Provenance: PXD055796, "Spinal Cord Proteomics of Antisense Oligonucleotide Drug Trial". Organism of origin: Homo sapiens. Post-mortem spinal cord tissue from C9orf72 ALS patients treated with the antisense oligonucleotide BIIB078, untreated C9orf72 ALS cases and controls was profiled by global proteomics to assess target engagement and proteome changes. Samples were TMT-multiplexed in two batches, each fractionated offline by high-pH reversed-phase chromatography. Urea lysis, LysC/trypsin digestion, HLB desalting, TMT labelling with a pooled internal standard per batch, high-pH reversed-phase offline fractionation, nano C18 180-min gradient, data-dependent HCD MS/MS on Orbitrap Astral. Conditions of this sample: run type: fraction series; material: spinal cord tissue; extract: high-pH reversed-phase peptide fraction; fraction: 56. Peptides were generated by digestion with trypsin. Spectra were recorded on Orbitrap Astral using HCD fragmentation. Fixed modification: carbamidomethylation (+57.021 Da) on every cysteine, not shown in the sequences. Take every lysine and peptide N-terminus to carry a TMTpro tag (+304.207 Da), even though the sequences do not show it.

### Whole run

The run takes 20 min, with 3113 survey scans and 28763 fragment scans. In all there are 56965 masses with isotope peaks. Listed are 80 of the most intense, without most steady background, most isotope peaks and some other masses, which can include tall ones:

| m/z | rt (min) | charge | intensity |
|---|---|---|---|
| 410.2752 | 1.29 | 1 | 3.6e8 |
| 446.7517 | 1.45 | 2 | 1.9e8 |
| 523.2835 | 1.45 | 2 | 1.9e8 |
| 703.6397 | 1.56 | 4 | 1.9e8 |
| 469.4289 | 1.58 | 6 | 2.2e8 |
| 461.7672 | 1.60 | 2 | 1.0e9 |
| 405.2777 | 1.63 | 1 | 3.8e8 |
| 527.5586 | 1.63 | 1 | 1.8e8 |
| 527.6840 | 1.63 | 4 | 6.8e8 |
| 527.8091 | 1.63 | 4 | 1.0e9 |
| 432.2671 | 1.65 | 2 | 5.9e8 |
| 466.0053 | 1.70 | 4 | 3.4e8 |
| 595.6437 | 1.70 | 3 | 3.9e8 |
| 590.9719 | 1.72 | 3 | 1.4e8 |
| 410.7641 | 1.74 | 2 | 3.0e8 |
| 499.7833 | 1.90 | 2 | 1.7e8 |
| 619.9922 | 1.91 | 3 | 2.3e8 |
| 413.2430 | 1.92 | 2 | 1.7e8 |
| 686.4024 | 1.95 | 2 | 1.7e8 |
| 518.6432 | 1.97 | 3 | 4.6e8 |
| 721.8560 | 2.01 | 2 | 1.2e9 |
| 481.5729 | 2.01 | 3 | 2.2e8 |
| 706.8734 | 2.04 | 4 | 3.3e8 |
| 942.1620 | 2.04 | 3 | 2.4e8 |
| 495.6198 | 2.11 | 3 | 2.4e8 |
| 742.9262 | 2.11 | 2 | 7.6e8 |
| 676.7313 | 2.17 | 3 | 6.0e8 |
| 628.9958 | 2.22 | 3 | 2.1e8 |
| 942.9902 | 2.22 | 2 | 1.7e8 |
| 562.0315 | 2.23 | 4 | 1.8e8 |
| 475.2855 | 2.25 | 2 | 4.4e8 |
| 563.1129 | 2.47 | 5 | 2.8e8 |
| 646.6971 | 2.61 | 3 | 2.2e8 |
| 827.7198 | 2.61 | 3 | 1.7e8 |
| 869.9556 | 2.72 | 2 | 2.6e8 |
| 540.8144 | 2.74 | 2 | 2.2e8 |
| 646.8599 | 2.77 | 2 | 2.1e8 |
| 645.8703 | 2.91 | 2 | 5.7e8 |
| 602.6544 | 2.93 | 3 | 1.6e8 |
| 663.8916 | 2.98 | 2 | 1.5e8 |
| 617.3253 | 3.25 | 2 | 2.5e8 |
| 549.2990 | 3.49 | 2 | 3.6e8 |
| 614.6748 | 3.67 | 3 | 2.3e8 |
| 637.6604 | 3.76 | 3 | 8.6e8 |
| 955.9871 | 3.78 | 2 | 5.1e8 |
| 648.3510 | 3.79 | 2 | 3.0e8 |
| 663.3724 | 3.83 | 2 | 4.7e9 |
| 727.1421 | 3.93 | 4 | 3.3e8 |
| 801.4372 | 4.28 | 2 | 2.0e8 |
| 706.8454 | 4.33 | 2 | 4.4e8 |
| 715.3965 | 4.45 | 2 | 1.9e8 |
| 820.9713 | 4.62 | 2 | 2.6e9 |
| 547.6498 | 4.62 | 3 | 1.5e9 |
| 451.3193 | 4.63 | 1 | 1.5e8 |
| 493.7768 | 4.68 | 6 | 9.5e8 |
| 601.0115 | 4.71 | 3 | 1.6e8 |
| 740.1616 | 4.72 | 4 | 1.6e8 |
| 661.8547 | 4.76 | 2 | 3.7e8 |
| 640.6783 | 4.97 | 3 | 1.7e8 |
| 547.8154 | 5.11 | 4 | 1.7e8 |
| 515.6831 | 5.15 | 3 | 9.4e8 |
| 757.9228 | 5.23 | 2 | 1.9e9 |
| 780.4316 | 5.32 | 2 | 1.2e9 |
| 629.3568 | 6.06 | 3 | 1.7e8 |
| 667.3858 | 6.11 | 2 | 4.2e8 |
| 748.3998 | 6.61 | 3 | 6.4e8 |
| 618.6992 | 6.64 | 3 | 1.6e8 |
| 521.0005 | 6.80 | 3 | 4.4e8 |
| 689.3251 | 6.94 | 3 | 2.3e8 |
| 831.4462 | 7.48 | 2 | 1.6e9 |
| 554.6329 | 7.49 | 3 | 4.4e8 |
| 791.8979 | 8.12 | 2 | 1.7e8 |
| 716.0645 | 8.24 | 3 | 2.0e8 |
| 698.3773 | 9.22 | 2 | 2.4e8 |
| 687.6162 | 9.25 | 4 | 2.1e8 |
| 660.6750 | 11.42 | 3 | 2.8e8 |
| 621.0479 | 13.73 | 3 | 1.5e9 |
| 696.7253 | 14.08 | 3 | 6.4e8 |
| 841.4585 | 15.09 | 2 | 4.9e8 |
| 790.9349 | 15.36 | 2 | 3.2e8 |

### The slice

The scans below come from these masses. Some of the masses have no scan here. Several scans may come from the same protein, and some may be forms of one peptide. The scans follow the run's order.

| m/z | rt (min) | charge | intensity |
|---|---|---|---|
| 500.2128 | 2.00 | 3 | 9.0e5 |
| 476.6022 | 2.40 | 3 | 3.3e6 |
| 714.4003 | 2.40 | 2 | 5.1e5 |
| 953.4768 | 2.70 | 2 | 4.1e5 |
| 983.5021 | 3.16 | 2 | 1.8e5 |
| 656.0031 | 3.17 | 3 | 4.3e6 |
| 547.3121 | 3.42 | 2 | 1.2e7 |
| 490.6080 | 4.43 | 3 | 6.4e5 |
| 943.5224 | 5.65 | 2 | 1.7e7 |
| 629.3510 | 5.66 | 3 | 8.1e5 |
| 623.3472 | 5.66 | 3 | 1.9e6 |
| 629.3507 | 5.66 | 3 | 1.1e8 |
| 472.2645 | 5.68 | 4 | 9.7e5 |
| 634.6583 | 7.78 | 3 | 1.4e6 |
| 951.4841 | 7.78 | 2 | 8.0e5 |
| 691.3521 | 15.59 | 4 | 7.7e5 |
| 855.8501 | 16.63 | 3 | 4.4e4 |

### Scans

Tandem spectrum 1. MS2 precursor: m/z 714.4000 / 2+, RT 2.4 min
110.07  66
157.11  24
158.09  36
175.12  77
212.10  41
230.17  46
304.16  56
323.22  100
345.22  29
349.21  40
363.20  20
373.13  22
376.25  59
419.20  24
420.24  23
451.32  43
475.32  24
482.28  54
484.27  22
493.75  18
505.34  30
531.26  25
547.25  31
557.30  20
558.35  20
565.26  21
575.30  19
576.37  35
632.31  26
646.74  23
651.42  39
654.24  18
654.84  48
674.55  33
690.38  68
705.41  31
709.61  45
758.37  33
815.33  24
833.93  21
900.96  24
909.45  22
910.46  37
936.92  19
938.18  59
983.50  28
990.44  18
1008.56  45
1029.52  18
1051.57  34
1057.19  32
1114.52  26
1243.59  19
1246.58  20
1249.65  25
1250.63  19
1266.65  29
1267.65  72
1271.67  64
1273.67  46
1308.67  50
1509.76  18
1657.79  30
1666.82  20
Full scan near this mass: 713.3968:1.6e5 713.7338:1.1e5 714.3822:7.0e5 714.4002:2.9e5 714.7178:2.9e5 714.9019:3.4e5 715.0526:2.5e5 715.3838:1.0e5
Candidate: DLVQGEHLGR
Assignment confidence: 90%
Assigned peaks:
110.07  66 "imm H"
157.11  24 "y(1)-H2O"
158.09  36 "y(1)-NH3"
175.12  77 "y(1)"
212.10  41 "none"
230.17  46 "none"
304.16  56 "none"
323.22  100 "none"
345.22  29 "y(3)"
349.21  40 "none"
363.20  20 "none"
373.13  22 "none"
376.25  59 "none"
419.20  24 "none"
420.24  23 "b(1)"
451.32  43 "none"
475.32  24 "none"
482.28  54 "y(4)"
484.27  22 "none"
493.75  18 "none"
505.34  30 "a(2)"
531.26  25 "none"
547.25  31 "none"
557.30  20 "none"
558.35  20 "none"
565.26  21 "none"
575.30  19 "none"
576.37  35 "none"
632.31  26 "none"
646.74  23 "none"
651.42  39 "none"
654.24  18 "none"
654.84  48 "none"
674.55  33 "none"
690.38  68 "none"
705.41  31 "none"
709.61  45 "none"
758.37  33 "none"
815.33  24 "none"
833.93  21 "none"
900.96  24 "none"
909.45  22 "none"
910.46  37 "none"
936.92  19 "none"
938.18  59 "none"
983.50  28 "none"
990.44  18 "none"
1008.56  45 "y(9)"
1029.52  18 "none"
1051.57  34 "none"
1057.19  32 "none"
1114.52  26 "none"
1243.59  19 "none"
1246.58  20 "none"
1249.65  25 "none"
1250.63  19 "none"
1266.65  29 "none"
1267.65  72 "none"
1271.67  64 "none"
1273.67  46 "none"
1308.67  50 "none"
1509.76  18 "none"
1657.79  30 "none"
1666.82  20 "none"

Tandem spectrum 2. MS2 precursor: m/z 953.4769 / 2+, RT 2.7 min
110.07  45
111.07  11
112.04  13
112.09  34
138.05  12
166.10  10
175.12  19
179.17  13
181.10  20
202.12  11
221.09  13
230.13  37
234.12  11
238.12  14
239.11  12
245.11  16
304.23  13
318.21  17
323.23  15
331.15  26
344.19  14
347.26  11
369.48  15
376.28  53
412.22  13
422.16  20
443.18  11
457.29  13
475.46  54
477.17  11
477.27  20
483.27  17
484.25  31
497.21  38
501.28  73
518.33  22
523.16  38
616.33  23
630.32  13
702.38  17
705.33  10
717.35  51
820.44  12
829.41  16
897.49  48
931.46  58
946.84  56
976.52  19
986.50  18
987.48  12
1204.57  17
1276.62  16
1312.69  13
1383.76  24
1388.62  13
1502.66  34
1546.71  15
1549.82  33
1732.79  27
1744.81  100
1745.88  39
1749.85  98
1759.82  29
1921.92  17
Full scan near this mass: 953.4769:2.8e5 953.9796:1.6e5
Candidate: VD(-h2o)NSSLTGESEPQTR
Assignment confidence: 30%
Also possible: VDNS(-h2o)SLTGESEPQTR 5%
Assigned peaks (first sequence):
110.07  45 "none"
111.07  11 "none"
112.04  13 "none"
112.09  34 "imm R-NH3"
138.05  12 "none"
166.10  10 "none"
175.12  19 "y(1)"
179.17  13 "none"
181.10  20 "none"
202.12  11 "none"
221.09  13 "none"
230.13  37 "none"
234.12  11 "none"
238.12  14 "none"
239.11  12 "none"
245.11  16 "none"
304.23  13 "none"
318.21  17 "none"
323.23  15 "none"
331.15  26 "none"
344.19  14 "none"
347.26  11 "none"
369.48  15 "none"
376.28  53 "a(1)"
412.22  13 "none"
422.16  20 "none"
443.18  11 "none"
457.29  13 "none"
475.46  54 "none"
477.17  11 "none"
477.27  20 "none"
483.27  17 "y(4)-H2O"
484.25  31 "y(4)-NH3"
497.21  38 "none"
501.28  73 "y(4)"
518.33  22 "none"
523.16  38 "none"
616.33  23 "none"
630.32  13 "y(5)"
702.38  17 "b(4)"
705.33  10 "none"
717.35  51 "y(6)"
820.44  12 "none"
829.41  16 "none"
897.49  48 "none"
931.46  58 "none"
946.84  56 "none"
976.52  19 "none"
986.50  18 "b(7)-NH3"
987.48  12 "none"
1204.57  17 "y(11)"
1276.62  16 "b(10)"
1312.69  13 "none"
1383.76  24 "none"
1388.62  13 "b(11)-NH3"
1502.66  34 "y(14)"
1546.71  15 "none"
1549.82  33 "none"
1732.79  27 "none"
1744.81  100 "none"
1745.88  39 "none"
1749.85  98 "none"
1759.82  29 "none"
1921.92  17 "none"

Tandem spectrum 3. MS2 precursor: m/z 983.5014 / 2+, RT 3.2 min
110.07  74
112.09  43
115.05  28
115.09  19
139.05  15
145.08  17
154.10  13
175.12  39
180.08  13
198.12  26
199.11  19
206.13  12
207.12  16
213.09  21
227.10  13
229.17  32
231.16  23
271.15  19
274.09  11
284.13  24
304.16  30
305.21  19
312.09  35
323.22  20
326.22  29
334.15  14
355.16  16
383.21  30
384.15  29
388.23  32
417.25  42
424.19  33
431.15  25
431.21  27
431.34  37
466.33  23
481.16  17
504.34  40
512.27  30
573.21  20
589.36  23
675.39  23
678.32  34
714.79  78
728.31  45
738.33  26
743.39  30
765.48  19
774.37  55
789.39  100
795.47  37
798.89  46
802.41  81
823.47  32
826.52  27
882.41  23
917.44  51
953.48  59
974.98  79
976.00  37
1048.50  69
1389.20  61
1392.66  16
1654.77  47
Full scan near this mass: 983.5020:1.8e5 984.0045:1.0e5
Candidate: NLGFSPEDREENVR
Assignment confidence: 99%
Assigned peaks:
110.07  74 "none"
112.09  43 "imm R-NH3"
115.05  28 "none"
115.09  19 "none"
139.05  15 "none"
145.08  17 "none"
154.10  13 "none"
175.12  39 "y(1)"
180.08  13 "none"
198.12  26 "none"
199.11  19 "none"
206.13  12 "none"
207.12  16 "none"
213.09  21 "none"
227.10  13 "none"
229.17  32 "none"
231.16  23 "none"
271.15  19 "none"
274.09  11 "none"
284.13  24 "none"
304.16  30 "none"
305.21  19 "tag ion"
312.09  35 "none"
323.22  20 "none"
326.22  29 "none"
334.15  14 "none"
355.16  16 "none"
383.21  30 "none"
384.15  29 "none"
388.23  32 "y(3)"
417.25  42 "none"
424.19  33 "none"
431.15  25 "none"
431.21  27 "none"
431.34  37 "none"
466.33  23 "none"
481.16  17 "none"
504.34  40 "a(2)"
512.27  30 "none"
573.21  20 "none"
589.36  23 "b(3)"
675.39  23 "none"
678.32  34 "none"
714.79  78 "none"
728.31  45 "none"
738.33  26 "none"
743.39  30 "none"
765.48  19 "none"
774.37  55 "y(13) 2+"
789.39  100 "none"
795.47  37 "a(5)"
798.89  46 "none"
802.41  81 "y(6)"
823.47  32 "b(5)"
826.52  27 "none"
882.41  23 "none"
917.44  51 "y(7)"
953.48  59 "none"
974.98  79 "precursor-NH3 2+"
976.00  37 "none"
1048.50  69 "none"
1389.20  61 "none"
1392.66  16 "none"
1654.77  47 "none"

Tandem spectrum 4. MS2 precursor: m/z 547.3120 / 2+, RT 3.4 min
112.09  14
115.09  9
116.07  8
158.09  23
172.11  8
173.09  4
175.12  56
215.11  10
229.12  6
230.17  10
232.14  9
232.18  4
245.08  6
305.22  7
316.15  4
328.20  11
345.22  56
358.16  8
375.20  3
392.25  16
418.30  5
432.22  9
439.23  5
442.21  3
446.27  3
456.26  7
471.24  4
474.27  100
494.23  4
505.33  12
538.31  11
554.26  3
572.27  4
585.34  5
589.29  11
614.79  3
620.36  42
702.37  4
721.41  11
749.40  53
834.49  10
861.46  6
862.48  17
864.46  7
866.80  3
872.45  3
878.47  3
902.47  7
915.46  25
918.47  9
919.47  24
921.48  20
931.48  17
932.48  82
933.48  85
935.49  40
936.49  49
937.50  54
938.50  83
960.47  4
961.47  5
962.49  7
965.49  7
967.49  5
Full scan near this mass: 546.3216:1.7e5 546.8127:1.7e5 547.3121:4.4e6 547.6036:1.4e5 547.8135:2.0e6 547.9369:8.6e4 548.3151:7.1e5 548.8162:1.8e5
Candidate: SLDELGR
Assignment confidence: 99%
Assigned peaks:
112.09  14 "imm R-NH3"
115.09  9 "none"
116.07  8 "none"
158.09  23 "y(1)-NH3"
172.11  8 "none"
173.09  4 "none"
175.12  56 "y(1)"
215.11  10 "y(2)-NH3"
229.12  6 "none"
230.17  10 "none"
232.14  9 "y(2)"
232.18  4 "none"
245.08  6 "none"
305.22  7 "tag ion"
316.15  4 "none"
328.20  11 "y(3)-NH3"
345.22  56 "y(3)"
358.16  8 "int(LDE)"
375.20  3 "none"
392.25  16 "b(1)"
418.30  5 "none"
432.22  9 "none"
439.23  5 "none"
442.21  3 "none"
446.27  3 "none"
456.26  7 "y(4)-H2O"
471.24  4 "int(LDEL)"
474.27  100 "y(4)"
494.23  4 "none"
505.33  12 "b(2)"
538.31  11 "precursor-H2O 2+"
554.26  3 "none"
572.27  4 "y(5)-NH3"
585.34  5 "none"
589.29  11 "y(5)"
614.79  3 "none"
620.36  42 "b(3)"
702.37  4 "y(6)"
721.41  11 "a(4)"
749.40  53 "b(4)"
834.49  10 "a(5)"
861.46  6 "none"
862.48  17 "b(5)"
864.46  7 "none"
866.80  3 "none"
872.45  3 "none"
878.47  3 "none"
902.47  7 "none"
915.46  25 "none"
918.47  9 "none"
919.47  24 "none"
921.48  20 "none"
931.48  17 "none"
932.48  82 "none"
933.48  85 "none"
935.49  40 "none"
936.49  49 "none"
937.50  54 "none"
938.50  83 "none"
960.47  4 "none"
961.47  5 "none"
962.49  7 "none"
965.49  7 "none"
967.49  5 "none"

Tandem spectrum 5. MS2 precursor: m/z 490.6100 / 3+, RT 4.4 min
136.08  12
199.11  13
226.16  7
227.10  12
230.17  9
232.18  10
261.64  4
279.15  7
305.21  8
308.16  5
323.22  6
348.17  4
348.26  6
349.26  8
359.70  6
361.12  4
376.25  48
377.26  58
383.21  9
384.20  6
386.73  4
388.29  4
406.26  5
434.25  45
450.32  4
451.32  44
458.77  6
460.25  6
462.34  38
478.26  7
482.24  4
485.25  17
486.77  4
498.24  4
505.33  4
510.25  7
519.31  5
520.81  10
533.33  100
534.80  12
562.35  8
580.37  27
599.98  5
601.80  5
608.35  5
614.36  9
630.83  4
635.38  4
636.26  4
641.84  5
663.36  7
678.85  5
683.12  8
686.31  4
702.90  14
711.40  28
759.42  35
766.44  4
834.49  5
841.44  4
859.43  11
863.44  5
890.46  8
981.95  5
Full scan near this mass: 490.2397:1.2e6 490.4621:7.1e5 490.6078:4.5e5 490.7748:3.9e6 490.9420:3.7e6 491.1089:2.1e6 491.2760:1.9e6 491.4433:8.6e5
Candidate: EVPEMEK
Assignment confidence: 90%
Assigned peaks:
136.08  12 "none"
199.11  13 "none"
226.16  7 "y(1) 2+"
227.10  12 "none"
230.17  9 "none"
232.18  10 "none"
261.64  4 "none"
279.15  7 "none"
305.21  8 "tag ion"
308.16  5 "none"
323.22  6 "none"
348.17  4 "none"
348.26  6 "none"
349.26  8 "none"
359.70  6 "none"
361.12  4 "none"
376.25  48 "none"
377.26  58 "none"
383.21  9 "none"
384.20  6 "none"
386.73  4 "none"
388.29  4 "none"
406.26  5 "a(1)"
434.25  45 "b(1)"
450.32  4 "none"
451.32  44 "y(1)"
458.77  6 "none"
460.25  6 "y(5)-H2O 2+"
462.34  38 "none"
478.26  7 "none"
482.24  4 "none"
485.25  17 "none"
486.77  4 "none"
498.24  4 "none"
505.33  4 "a(2)"
510.25  7 "none"
519.31  5 "none"
520.81  10 "none"
533.33  100 "b(2)"
534.80  12 "none"
562.35  8 "y(2)-H2O"
580.37  27 "y(2)"
599.98  5 "none"
601.80  5 "none"
608.35  5 "none"
614.36  9 "none"
630.83  4 "none"
635.38  4 "none"
636.26  4 "none"
641.84  5 "none"
663.36  7 "none"
678.85  5 "none"
683.12  8 "none"
686.31  4 "none"
702.90  14 "none"
711.40  28 "y(3)"
759.42  35 "b(4)"
766.44  4 "none"
834.49  5 "none"
841.44  4 "none"
859.43  11 "none"
863.44  5 "none"
890.46  8 "b(5)"
981.95  5 "none"

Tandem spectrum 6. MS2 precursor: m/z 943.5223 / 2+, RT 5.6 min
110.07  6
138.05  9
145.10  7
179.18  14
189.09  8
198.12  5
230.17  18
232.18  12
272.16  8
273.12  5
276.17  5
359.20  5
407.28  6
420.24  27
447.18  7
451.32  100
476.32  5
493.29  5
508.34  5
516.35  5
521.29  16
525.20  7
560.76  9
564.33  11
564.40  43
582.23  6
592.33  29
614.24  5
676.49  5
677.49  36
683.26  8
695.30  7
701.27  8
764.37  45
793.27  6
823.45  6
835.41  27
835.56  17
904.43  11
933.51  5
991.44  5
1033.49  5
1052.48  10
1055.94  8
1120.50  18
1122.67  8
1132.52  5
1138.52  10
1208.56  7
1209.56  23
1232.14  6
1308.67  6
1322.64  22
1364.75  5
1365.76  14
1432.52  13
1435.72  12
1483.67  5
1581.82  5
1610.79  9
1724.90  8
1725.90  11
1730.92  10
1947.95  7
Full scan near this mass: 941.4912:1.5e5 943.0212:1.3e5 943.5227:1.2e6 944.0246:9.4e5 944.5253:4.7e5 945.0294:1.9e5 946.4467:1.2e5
Candidate: DTAGDASESALLK
Assignment confidence: 99%
Assigned peaks:
110.07  6 "none"
138.05  9 "none"
145.10  7 "none"
179.18  14 "none"
189.09  8 "none"
198.12  5 "none"
230.17  18 "none"
232.18  12 "none"
272.16  8 "none"
273.12  5 "none"
276.17  5 "none"
359.20  5 "none"
407.28  6 "none"
420.24  27 "b(1)"
447.18  7 "none"
451.32  100 "y(1)"
476.32  5 "none"
493.29  5 "a(2)"
508.34  5 "none"
516.35  5 "none"
521.29  16 "b(2)"
525.20  7 "none"
560.76  9 "none"
564.33  11 "a(3)"
564.40  43 "y(2)"
582.23  6 "none"
592.33  29 "b(3)"
614.24  5 "none"
676.49  5 "none"
677.49  36 "y(3)"
683.26  8 "none"
695.30  7 "none"
701.27  8 "none"
764.37  45 "b(5)"
793.27  6 "none"
823.45  6 "none"
835.41  27 "b(6)"
835.56  17 "y(5)"
904.43  11 "b(7)-H2O"
933.51  5 "none"
991.44  5 "none"
1033.49  5 "b(8)-H2O"
1052.48  10 "none"
1055.94  8 "none"
1120.50  18 "b(9)-H2O"
1122.67  8 "y(8)"
1132.52  5 "none"
1138.52  10 "b(9)"
1208.56  7 "none"
1209.56  23 "b(10)"
1232.14  6 "none"
1308.67  6 "none"
1322.64  22 "b(11)"
1364.75  5 "none"
1365.76  14 "y(11)"
1432.52  13 "none"
1435.72  12 "b(12)"
1483.67  5 "none"
1581.82  5 "none"
1610.79  9 "none"
1724.90  8 "none"
1725.90  11 "none"
1730.92  10 "none"
1947.95  7 "none"

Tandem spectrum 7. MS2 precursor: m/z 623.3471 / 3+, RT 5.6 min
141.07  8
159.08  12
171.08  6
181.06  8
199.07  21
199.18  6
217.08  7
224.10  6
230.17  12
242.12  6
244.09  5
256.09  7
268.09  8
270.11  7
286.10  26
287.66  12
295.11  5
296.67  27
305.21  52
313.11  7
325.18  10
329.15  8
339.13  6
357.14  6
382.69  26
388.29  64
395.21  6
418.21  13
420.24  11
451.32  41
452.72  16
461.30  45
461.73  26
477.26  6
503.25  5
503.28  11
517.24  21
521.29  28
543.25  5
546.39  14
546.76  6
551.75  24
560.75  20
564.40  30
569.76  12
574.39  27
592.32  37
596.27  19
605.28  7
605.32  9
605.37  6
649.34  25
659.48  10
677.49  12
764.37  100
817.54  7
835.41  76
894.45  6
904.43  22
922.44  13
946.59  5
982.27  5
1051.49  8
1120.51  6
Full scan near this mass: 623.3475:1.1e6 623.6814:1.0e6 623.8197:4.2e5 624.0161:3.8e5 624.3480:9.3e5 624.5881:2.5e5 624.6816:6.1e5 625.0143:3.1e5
Against scan 6, the neutral mass is about 18.01 Da lighter. The peaks in common include scan 6's b(1), b(2), b(3), b(5), b(6), y(1), y(2) and y(3). Moved by the same mass: scan 6's b(9) to 1120.51, y(5) to 817.54.
Candidate: DTAGDASES(-h2o)ALLK
Assignment confidence: 70%
Also possible: DTAGDASE(-h2o)SALLK 15%
Assigned peaks (first sequence):
141.07  8 "none"
159.08  12 "none"
171.08  6 "none"
181.06  8 "none"
199.07  21 "none"
199.18  6 "none"
217.08  7 "none"
224.10  6 "none"
230.17  12 "none"
242.12  6 "none"
244.09  5 "int(AGD)"
256.09  7 "none"
268.09  8 "int(SES(-h2o)-H2O)"
270.11  7 "int(ES(-h2o)A)"
286.10  26 "int(SES(-h2o))"
287.66  12 "none"
295.11  5 "none"
296.67  27 "none"
305.21  52 "tag ion"
313.11  7 "none"
325.18  10 "none"
329.15  8 "none"
339.13  6 "none"
357.14  6 "int(ASES(-h2o))"
382.69  26 "none"
388.29  64 "none"
395.21  6 "none"
418.21  13 "none"
420.24  11 "b(1)"
451.32  41 "y(1)"
452.72  16 "none"
461.30  45 "none"
461.73  26 "none"
477.26  6 "none"
503.25  5 "none"
503.28  11 "b(2)-H2O"
517.24  21 "none"
521.29  28 "b(2)"
543.25  5 "none"
546.39  14 "y(2)-H2O"
546.76  6 "none"
551.75  24 "none"
560.75  20 "none"
564.40  30 "y(2)"
569.76  12 "none"
574.39  27 "none"
592.32  37 "b(3)"
596.27  19 "none"
605.28  7 "none"
605.32  9 "none"
605.37  6 "none"
649.34  25 "b(4)"
659.48  10 "y(3)-H2O"
677.49  12 "y(3)"
764.37  100 "b(5)"
817.54  7 "y(5)"
835.41  76 "b(6)"
894.45  6 "a(7)"
904.43  22 "b(7)-H2O"
922.44  13 "b(7)"
946.59  5 "y(6)"
982.27  5 "none"
1051.49  8 "b(8)"
1120.51  6 "b(9)"

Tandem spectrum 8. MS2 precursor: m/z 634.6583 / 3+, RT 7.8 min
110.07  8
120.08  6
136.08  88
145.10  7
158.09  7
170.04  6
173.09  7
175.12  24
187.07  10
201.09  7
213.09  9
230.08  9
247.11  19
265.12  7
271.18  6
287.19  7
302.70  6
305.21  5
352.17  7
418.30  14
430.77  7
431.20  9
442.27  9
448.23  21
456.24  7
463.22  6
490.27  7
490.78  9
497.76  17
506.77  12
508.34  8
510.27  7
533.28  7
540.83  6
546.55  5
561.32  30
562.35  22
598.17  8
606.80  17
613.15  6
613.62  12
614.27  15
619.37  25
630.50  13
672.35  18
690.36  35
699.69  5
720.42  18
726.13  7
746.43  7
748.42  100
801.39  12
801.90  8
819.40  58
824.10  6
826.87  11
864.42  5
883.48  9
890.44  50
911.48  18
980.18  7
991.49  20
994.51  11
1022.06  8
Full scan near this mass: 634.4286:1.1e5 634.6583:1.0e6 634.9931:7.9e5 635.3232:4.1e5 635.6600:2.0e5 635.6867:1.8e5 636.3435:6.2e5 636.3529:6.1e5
Candidate: LGSGEYTAEELCIR
Assignment confidence: 99%
Assigned peaks:
110.07  8 "none"
120.08  6 "none"
136.08  88 "imm Y"
145.10  7 "int(TA-CO)"
158.09  7 "y(1)-NH3"
170.04  6 "none"
173.09  7 "int(TA)"
175.12  24 "y(1)"
187.07  10 "int(GE)"
201.09  7 "int(AE)"
213.09  9 "none"
230.08  9 "none"
247.11  19 "int(YT-H2O)"
265.12  7 "int(YT)"
271.18  6 "y(2)-NH3"
287.19  7 "none"
302.70  6 "none"
305.21  5 "tag ion"
352.17  7 "none"
418.30  14 "b(1)"
430.77  7 "none"
431.20  9 "y(3)-NH3"
442.27  9 "none"
448.23  21 "y(3)"
456.24  7 "none"
463.22  6 "none"
490.27  7 "none"
490.78  9 "none"
497.76  17 "none"
506.77  12 "none"
508.34  8 "none"
510.27  7 "none"
533.28  7 "none"
540.83  6 "none"
546.55  5 "none"
561.32  30 "y(4)"
562.35  22 "b(3)"
598.17  8 "none"
606.80  17 "none"
613.15  6 "none"
613.62  12 "none"
614.27  15 "none"
619.37  25 "b(4)"
630.50  13 "none"
672.35  18 "y(5)-H2O"
690.36  35 "y(5)"
699.69  5 "none"
720.42  18 "a(5)"
726.13  7 "none"
746.43  7 "none"
748.42  100 "b(5)"
801.39  12 "y(6)-H2O"
801.90  8 "none"
819.40  58 "y(6)"
824.10  6 "none"
826.87  11 "none"
864.42  5 "none"
883.48  9 "a(6)"
890.44  50 "y(7)"
911.48  18 "b(6)"
980.18  7 "none"
991.49  20 "y(8)"
994.51  11 "b(7)-H2O"
1022.06  8 "none"

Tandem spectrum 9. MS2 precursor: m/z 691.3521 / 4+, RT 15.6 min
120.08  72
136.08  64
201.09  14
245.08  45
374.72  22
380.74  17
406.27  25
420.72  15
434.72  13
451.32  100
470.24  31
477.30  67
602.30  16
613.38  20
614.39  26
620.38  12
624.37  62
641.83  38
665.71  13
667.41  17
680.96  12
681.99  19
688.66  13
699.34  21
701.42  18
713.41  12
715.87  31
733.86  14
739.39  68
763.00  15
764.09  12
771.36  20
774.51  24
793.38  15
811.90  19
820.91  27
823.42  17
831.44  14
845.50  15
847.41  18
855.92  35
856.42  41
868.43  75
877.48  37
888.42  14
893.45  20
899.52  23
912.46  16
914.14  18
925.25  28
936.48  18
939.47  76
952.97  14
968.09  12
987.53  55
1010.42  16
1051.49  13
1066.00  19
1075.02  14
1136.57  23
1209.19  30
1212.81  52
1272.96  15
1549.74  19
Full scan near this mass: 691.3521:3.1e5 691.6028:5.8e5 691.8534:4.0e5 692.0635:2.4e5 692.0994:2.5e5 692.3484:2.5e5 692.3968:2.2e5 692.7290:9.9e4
Candidate: TAFDEAIAELDTLSEESYK with a sodium ion in place of a proton (+21.982 Da); the site is not settled
Assignment confidence: 90%
Assigned peaks:
120.08  72 "imm F"
136.08  64 "imm Y"
201.09  14 "int(EA)"
245.08  45 "int(DE)"
374.72  22 "none"
380.74  17 "none"
406.27  25 "b(1)"
420.72  15 "none"
434.72  13 "none"
451.32  100 "y(1)"
470.24  31 "none"
477.30  67 "b(2)"
602.30  16 "none"
613.38  20 "none"
614.39  26 "y(2)"
620.38  12 "none"
624.37  62 "b(3)"
641.83  38 "y(8) 2+"
665.71  13 "none"
667.41  17 "none"
680.96  12 "none"
681.99  19 "none"
688.66  13 "none"
699.34  21 "y(9) 2+"
701.42  18 "y(3)"
713.41  12 "none"
715.87  31 "none"
733.86  14 "none"
739.39  68 "b(4)"
763.00  15 "none"
764.09  12 "none"
771.36  20 "none"
774.51  24 "none"
793.38  15 "none"
811.90  19 "y(11)-NH3 2+"
820.91  27 "none"
823.42  17 "none"
831.44  14 "none"
845.50  15 "none"
847.41  18 "y(12)-NH3 2+"
855.92  35 "y(12) 2+"
856.42  41 "y(12) 2+ iso1"
868.43  75 "b(5)"
877.48  37 "none"
888.42  14 "none"
893.45  20 "none"
899.52  23 "none"
912.46  16 "y(13) 2+"
914.14  18 "none"
925.25  28 "none"
936.48  18 "none"
939.47  76 "b(6)"
952.97  14 "none"
968.09  12 "none"
987.53  55 "none"
1010.42  16 "none"
1051.49  13 "y(6)-NH3"
1066.00  19 "none"
1075.02  14 "none"
1136.57  23 "none"
1209.19  30 "none"
1212.81  52 "none"
1272.96  15 "none"
1549.74  19 "none"

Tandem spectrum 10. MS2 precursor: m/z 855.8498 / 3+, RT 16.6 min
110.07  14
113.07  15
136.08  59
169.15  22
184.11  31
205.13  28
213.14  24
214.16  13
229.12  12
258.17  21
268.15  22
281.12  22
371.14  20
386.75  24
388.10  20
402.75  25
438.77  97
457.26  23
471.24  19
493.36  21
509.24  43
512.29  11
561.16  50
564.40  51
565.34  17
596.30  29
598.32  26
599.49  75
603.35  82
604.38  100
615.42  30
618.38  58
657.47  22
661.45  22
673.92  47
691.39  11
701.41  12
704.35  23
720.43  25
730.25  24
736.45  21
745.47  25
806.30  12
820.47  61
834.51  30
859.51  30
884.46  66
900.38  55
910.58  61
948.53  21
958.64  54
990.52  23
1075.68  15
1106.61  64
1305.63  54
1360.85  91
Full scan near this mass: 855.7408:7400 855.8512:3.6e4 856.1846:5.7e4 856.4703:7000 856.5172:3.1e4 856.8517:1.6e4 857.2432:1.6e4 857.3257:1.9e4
Candidate: LEATR(cit)MVVPVAALFTPLK
Assignment confidence: 30%
Assigned peaks:
110.07  14 "none"
113.07  15 "none"
136.08  59 "none"
169.15  22 "none"
184.11  31 "none"
205.13  28 "none"
213.14  24 "none"
214.16  13 "none"
229.12  12 "none"
258.17  21 "none"
268.15  22 "none"
281.12  22 "none"
371.14  20 "none"
386.75  24 "none"
388.10  20 "none"
402.75  25 "none"
438.77  97 "none"
457.26  23 "none"
471.24  19 "none"
493.36  21 "none"
509.24  43 "none"
512.29  11 "none"
561.16  50 "none"
564.40  51 "y(2)"
565.34  17 "none"
596.30  29 "none"
598.32  26 "none"
599.49  75 "none"
603.35  82 "b(8) 2+"
604.38  100 "none"
615.42  30 "none"
618.38  58 "b(3)"
657.47  22 "none"
661.45  22 "y(3)"
673.92  47 "none"
691.39  11 "none"
701.41  12 "b(10) 2+"
704.35  23 "none"
720.43  25 "none"
730.25  24 "none"
736.45  21 "none"
745.47  25 "y(4)-NH3"
806.30  12 "none"
820.47  61 "b(13)-NH3 2+"
834.51  30 "none"
859.51  30 "none"
884.46  66 "none"
900.38  55 "none"
910.58  61 "none"
948.53  21 "none"
958.64  54 "none"
990.52  23 "b(6)-NH3"
1075.68  15 "y(7)-H2O"
1106.61  64 "b(7)"
1305.63  54 "none"
1360.85  91 "y(10)"

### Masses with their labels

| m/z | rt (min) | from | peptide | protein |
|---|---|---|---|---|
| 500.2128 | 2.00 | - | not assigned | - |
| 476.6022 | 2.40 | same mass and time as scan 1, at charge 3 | DLVQGEHLGR | JAK1 |
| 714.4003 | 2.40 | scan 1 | DLVQGEHLGR | JAK1 |
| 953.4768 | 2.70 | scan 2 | VD(-h2o)NSSLTGESEPQTR (only a guess) | ATP1A2 (or a close relative), if the peptide is right |
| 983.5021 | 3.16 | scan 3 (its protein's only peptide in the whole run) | NLGFSPEDREENVR | PAPSS1 (rests on one peptide) |
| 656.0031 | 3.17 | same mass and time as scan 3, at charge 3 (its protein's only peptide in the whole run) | NLGFSPEDREENVR | PAPSS1 (rests on one peptide) |
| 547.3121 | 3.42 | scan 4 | SLDELGR | ATP1A2 |
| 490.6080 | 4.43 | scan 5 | EVPEMEK | PENK |
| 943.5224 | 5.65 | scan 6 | DTAGDASESALLK | ATP1A2 |
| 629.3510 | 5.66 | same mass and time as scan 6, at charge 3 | DTAGDASESALLK | ATP1A2 |
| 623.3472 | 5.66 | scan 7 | DTAGDASES(-h2o)ALLK (site uncertain) | ATP1A2 |
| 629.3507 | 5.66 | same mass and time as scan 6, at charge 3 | DTAGDASESALLK | ATP1A2 |
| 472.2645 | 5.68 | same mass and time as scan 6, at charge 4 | DTAGDASESALLK | ATP1A2 |
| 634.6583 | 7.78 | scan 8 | LGSGEYTAEELCIR | JAK1 |
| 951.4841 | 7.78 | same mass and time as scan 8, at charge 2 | LGSGEYTAEELCIR | JAK1 |
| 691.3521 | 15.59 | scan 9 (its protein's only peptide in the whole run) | TAFDEAIAELDTLSEESYK and a sodium ion in place of a proton (+21.982 Da), position not fixed by the fragments | YWHAZ (rests on one peptide) |
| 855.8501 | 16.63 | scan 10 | LEATR(cit)MVVPVAALFTPLK (only a guess) | SEC23A, if the peptide is right |

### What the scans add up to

- Scans 1 and 8: 2 peptides of Tyrosine-protein kinase JAK1 (JAK1, P23458). These scans cover residues 50-63 and 582-591 of its 1154 residues.
- Scans 4, 6 and 7: 2 peptides of Sodium/potassium-transporting ATPase subunit alpha-2 (ATP1A2, P50993). These scans cover residues 45-51 and 444-456 of its 1020 residues. Scan 2 may belong here too.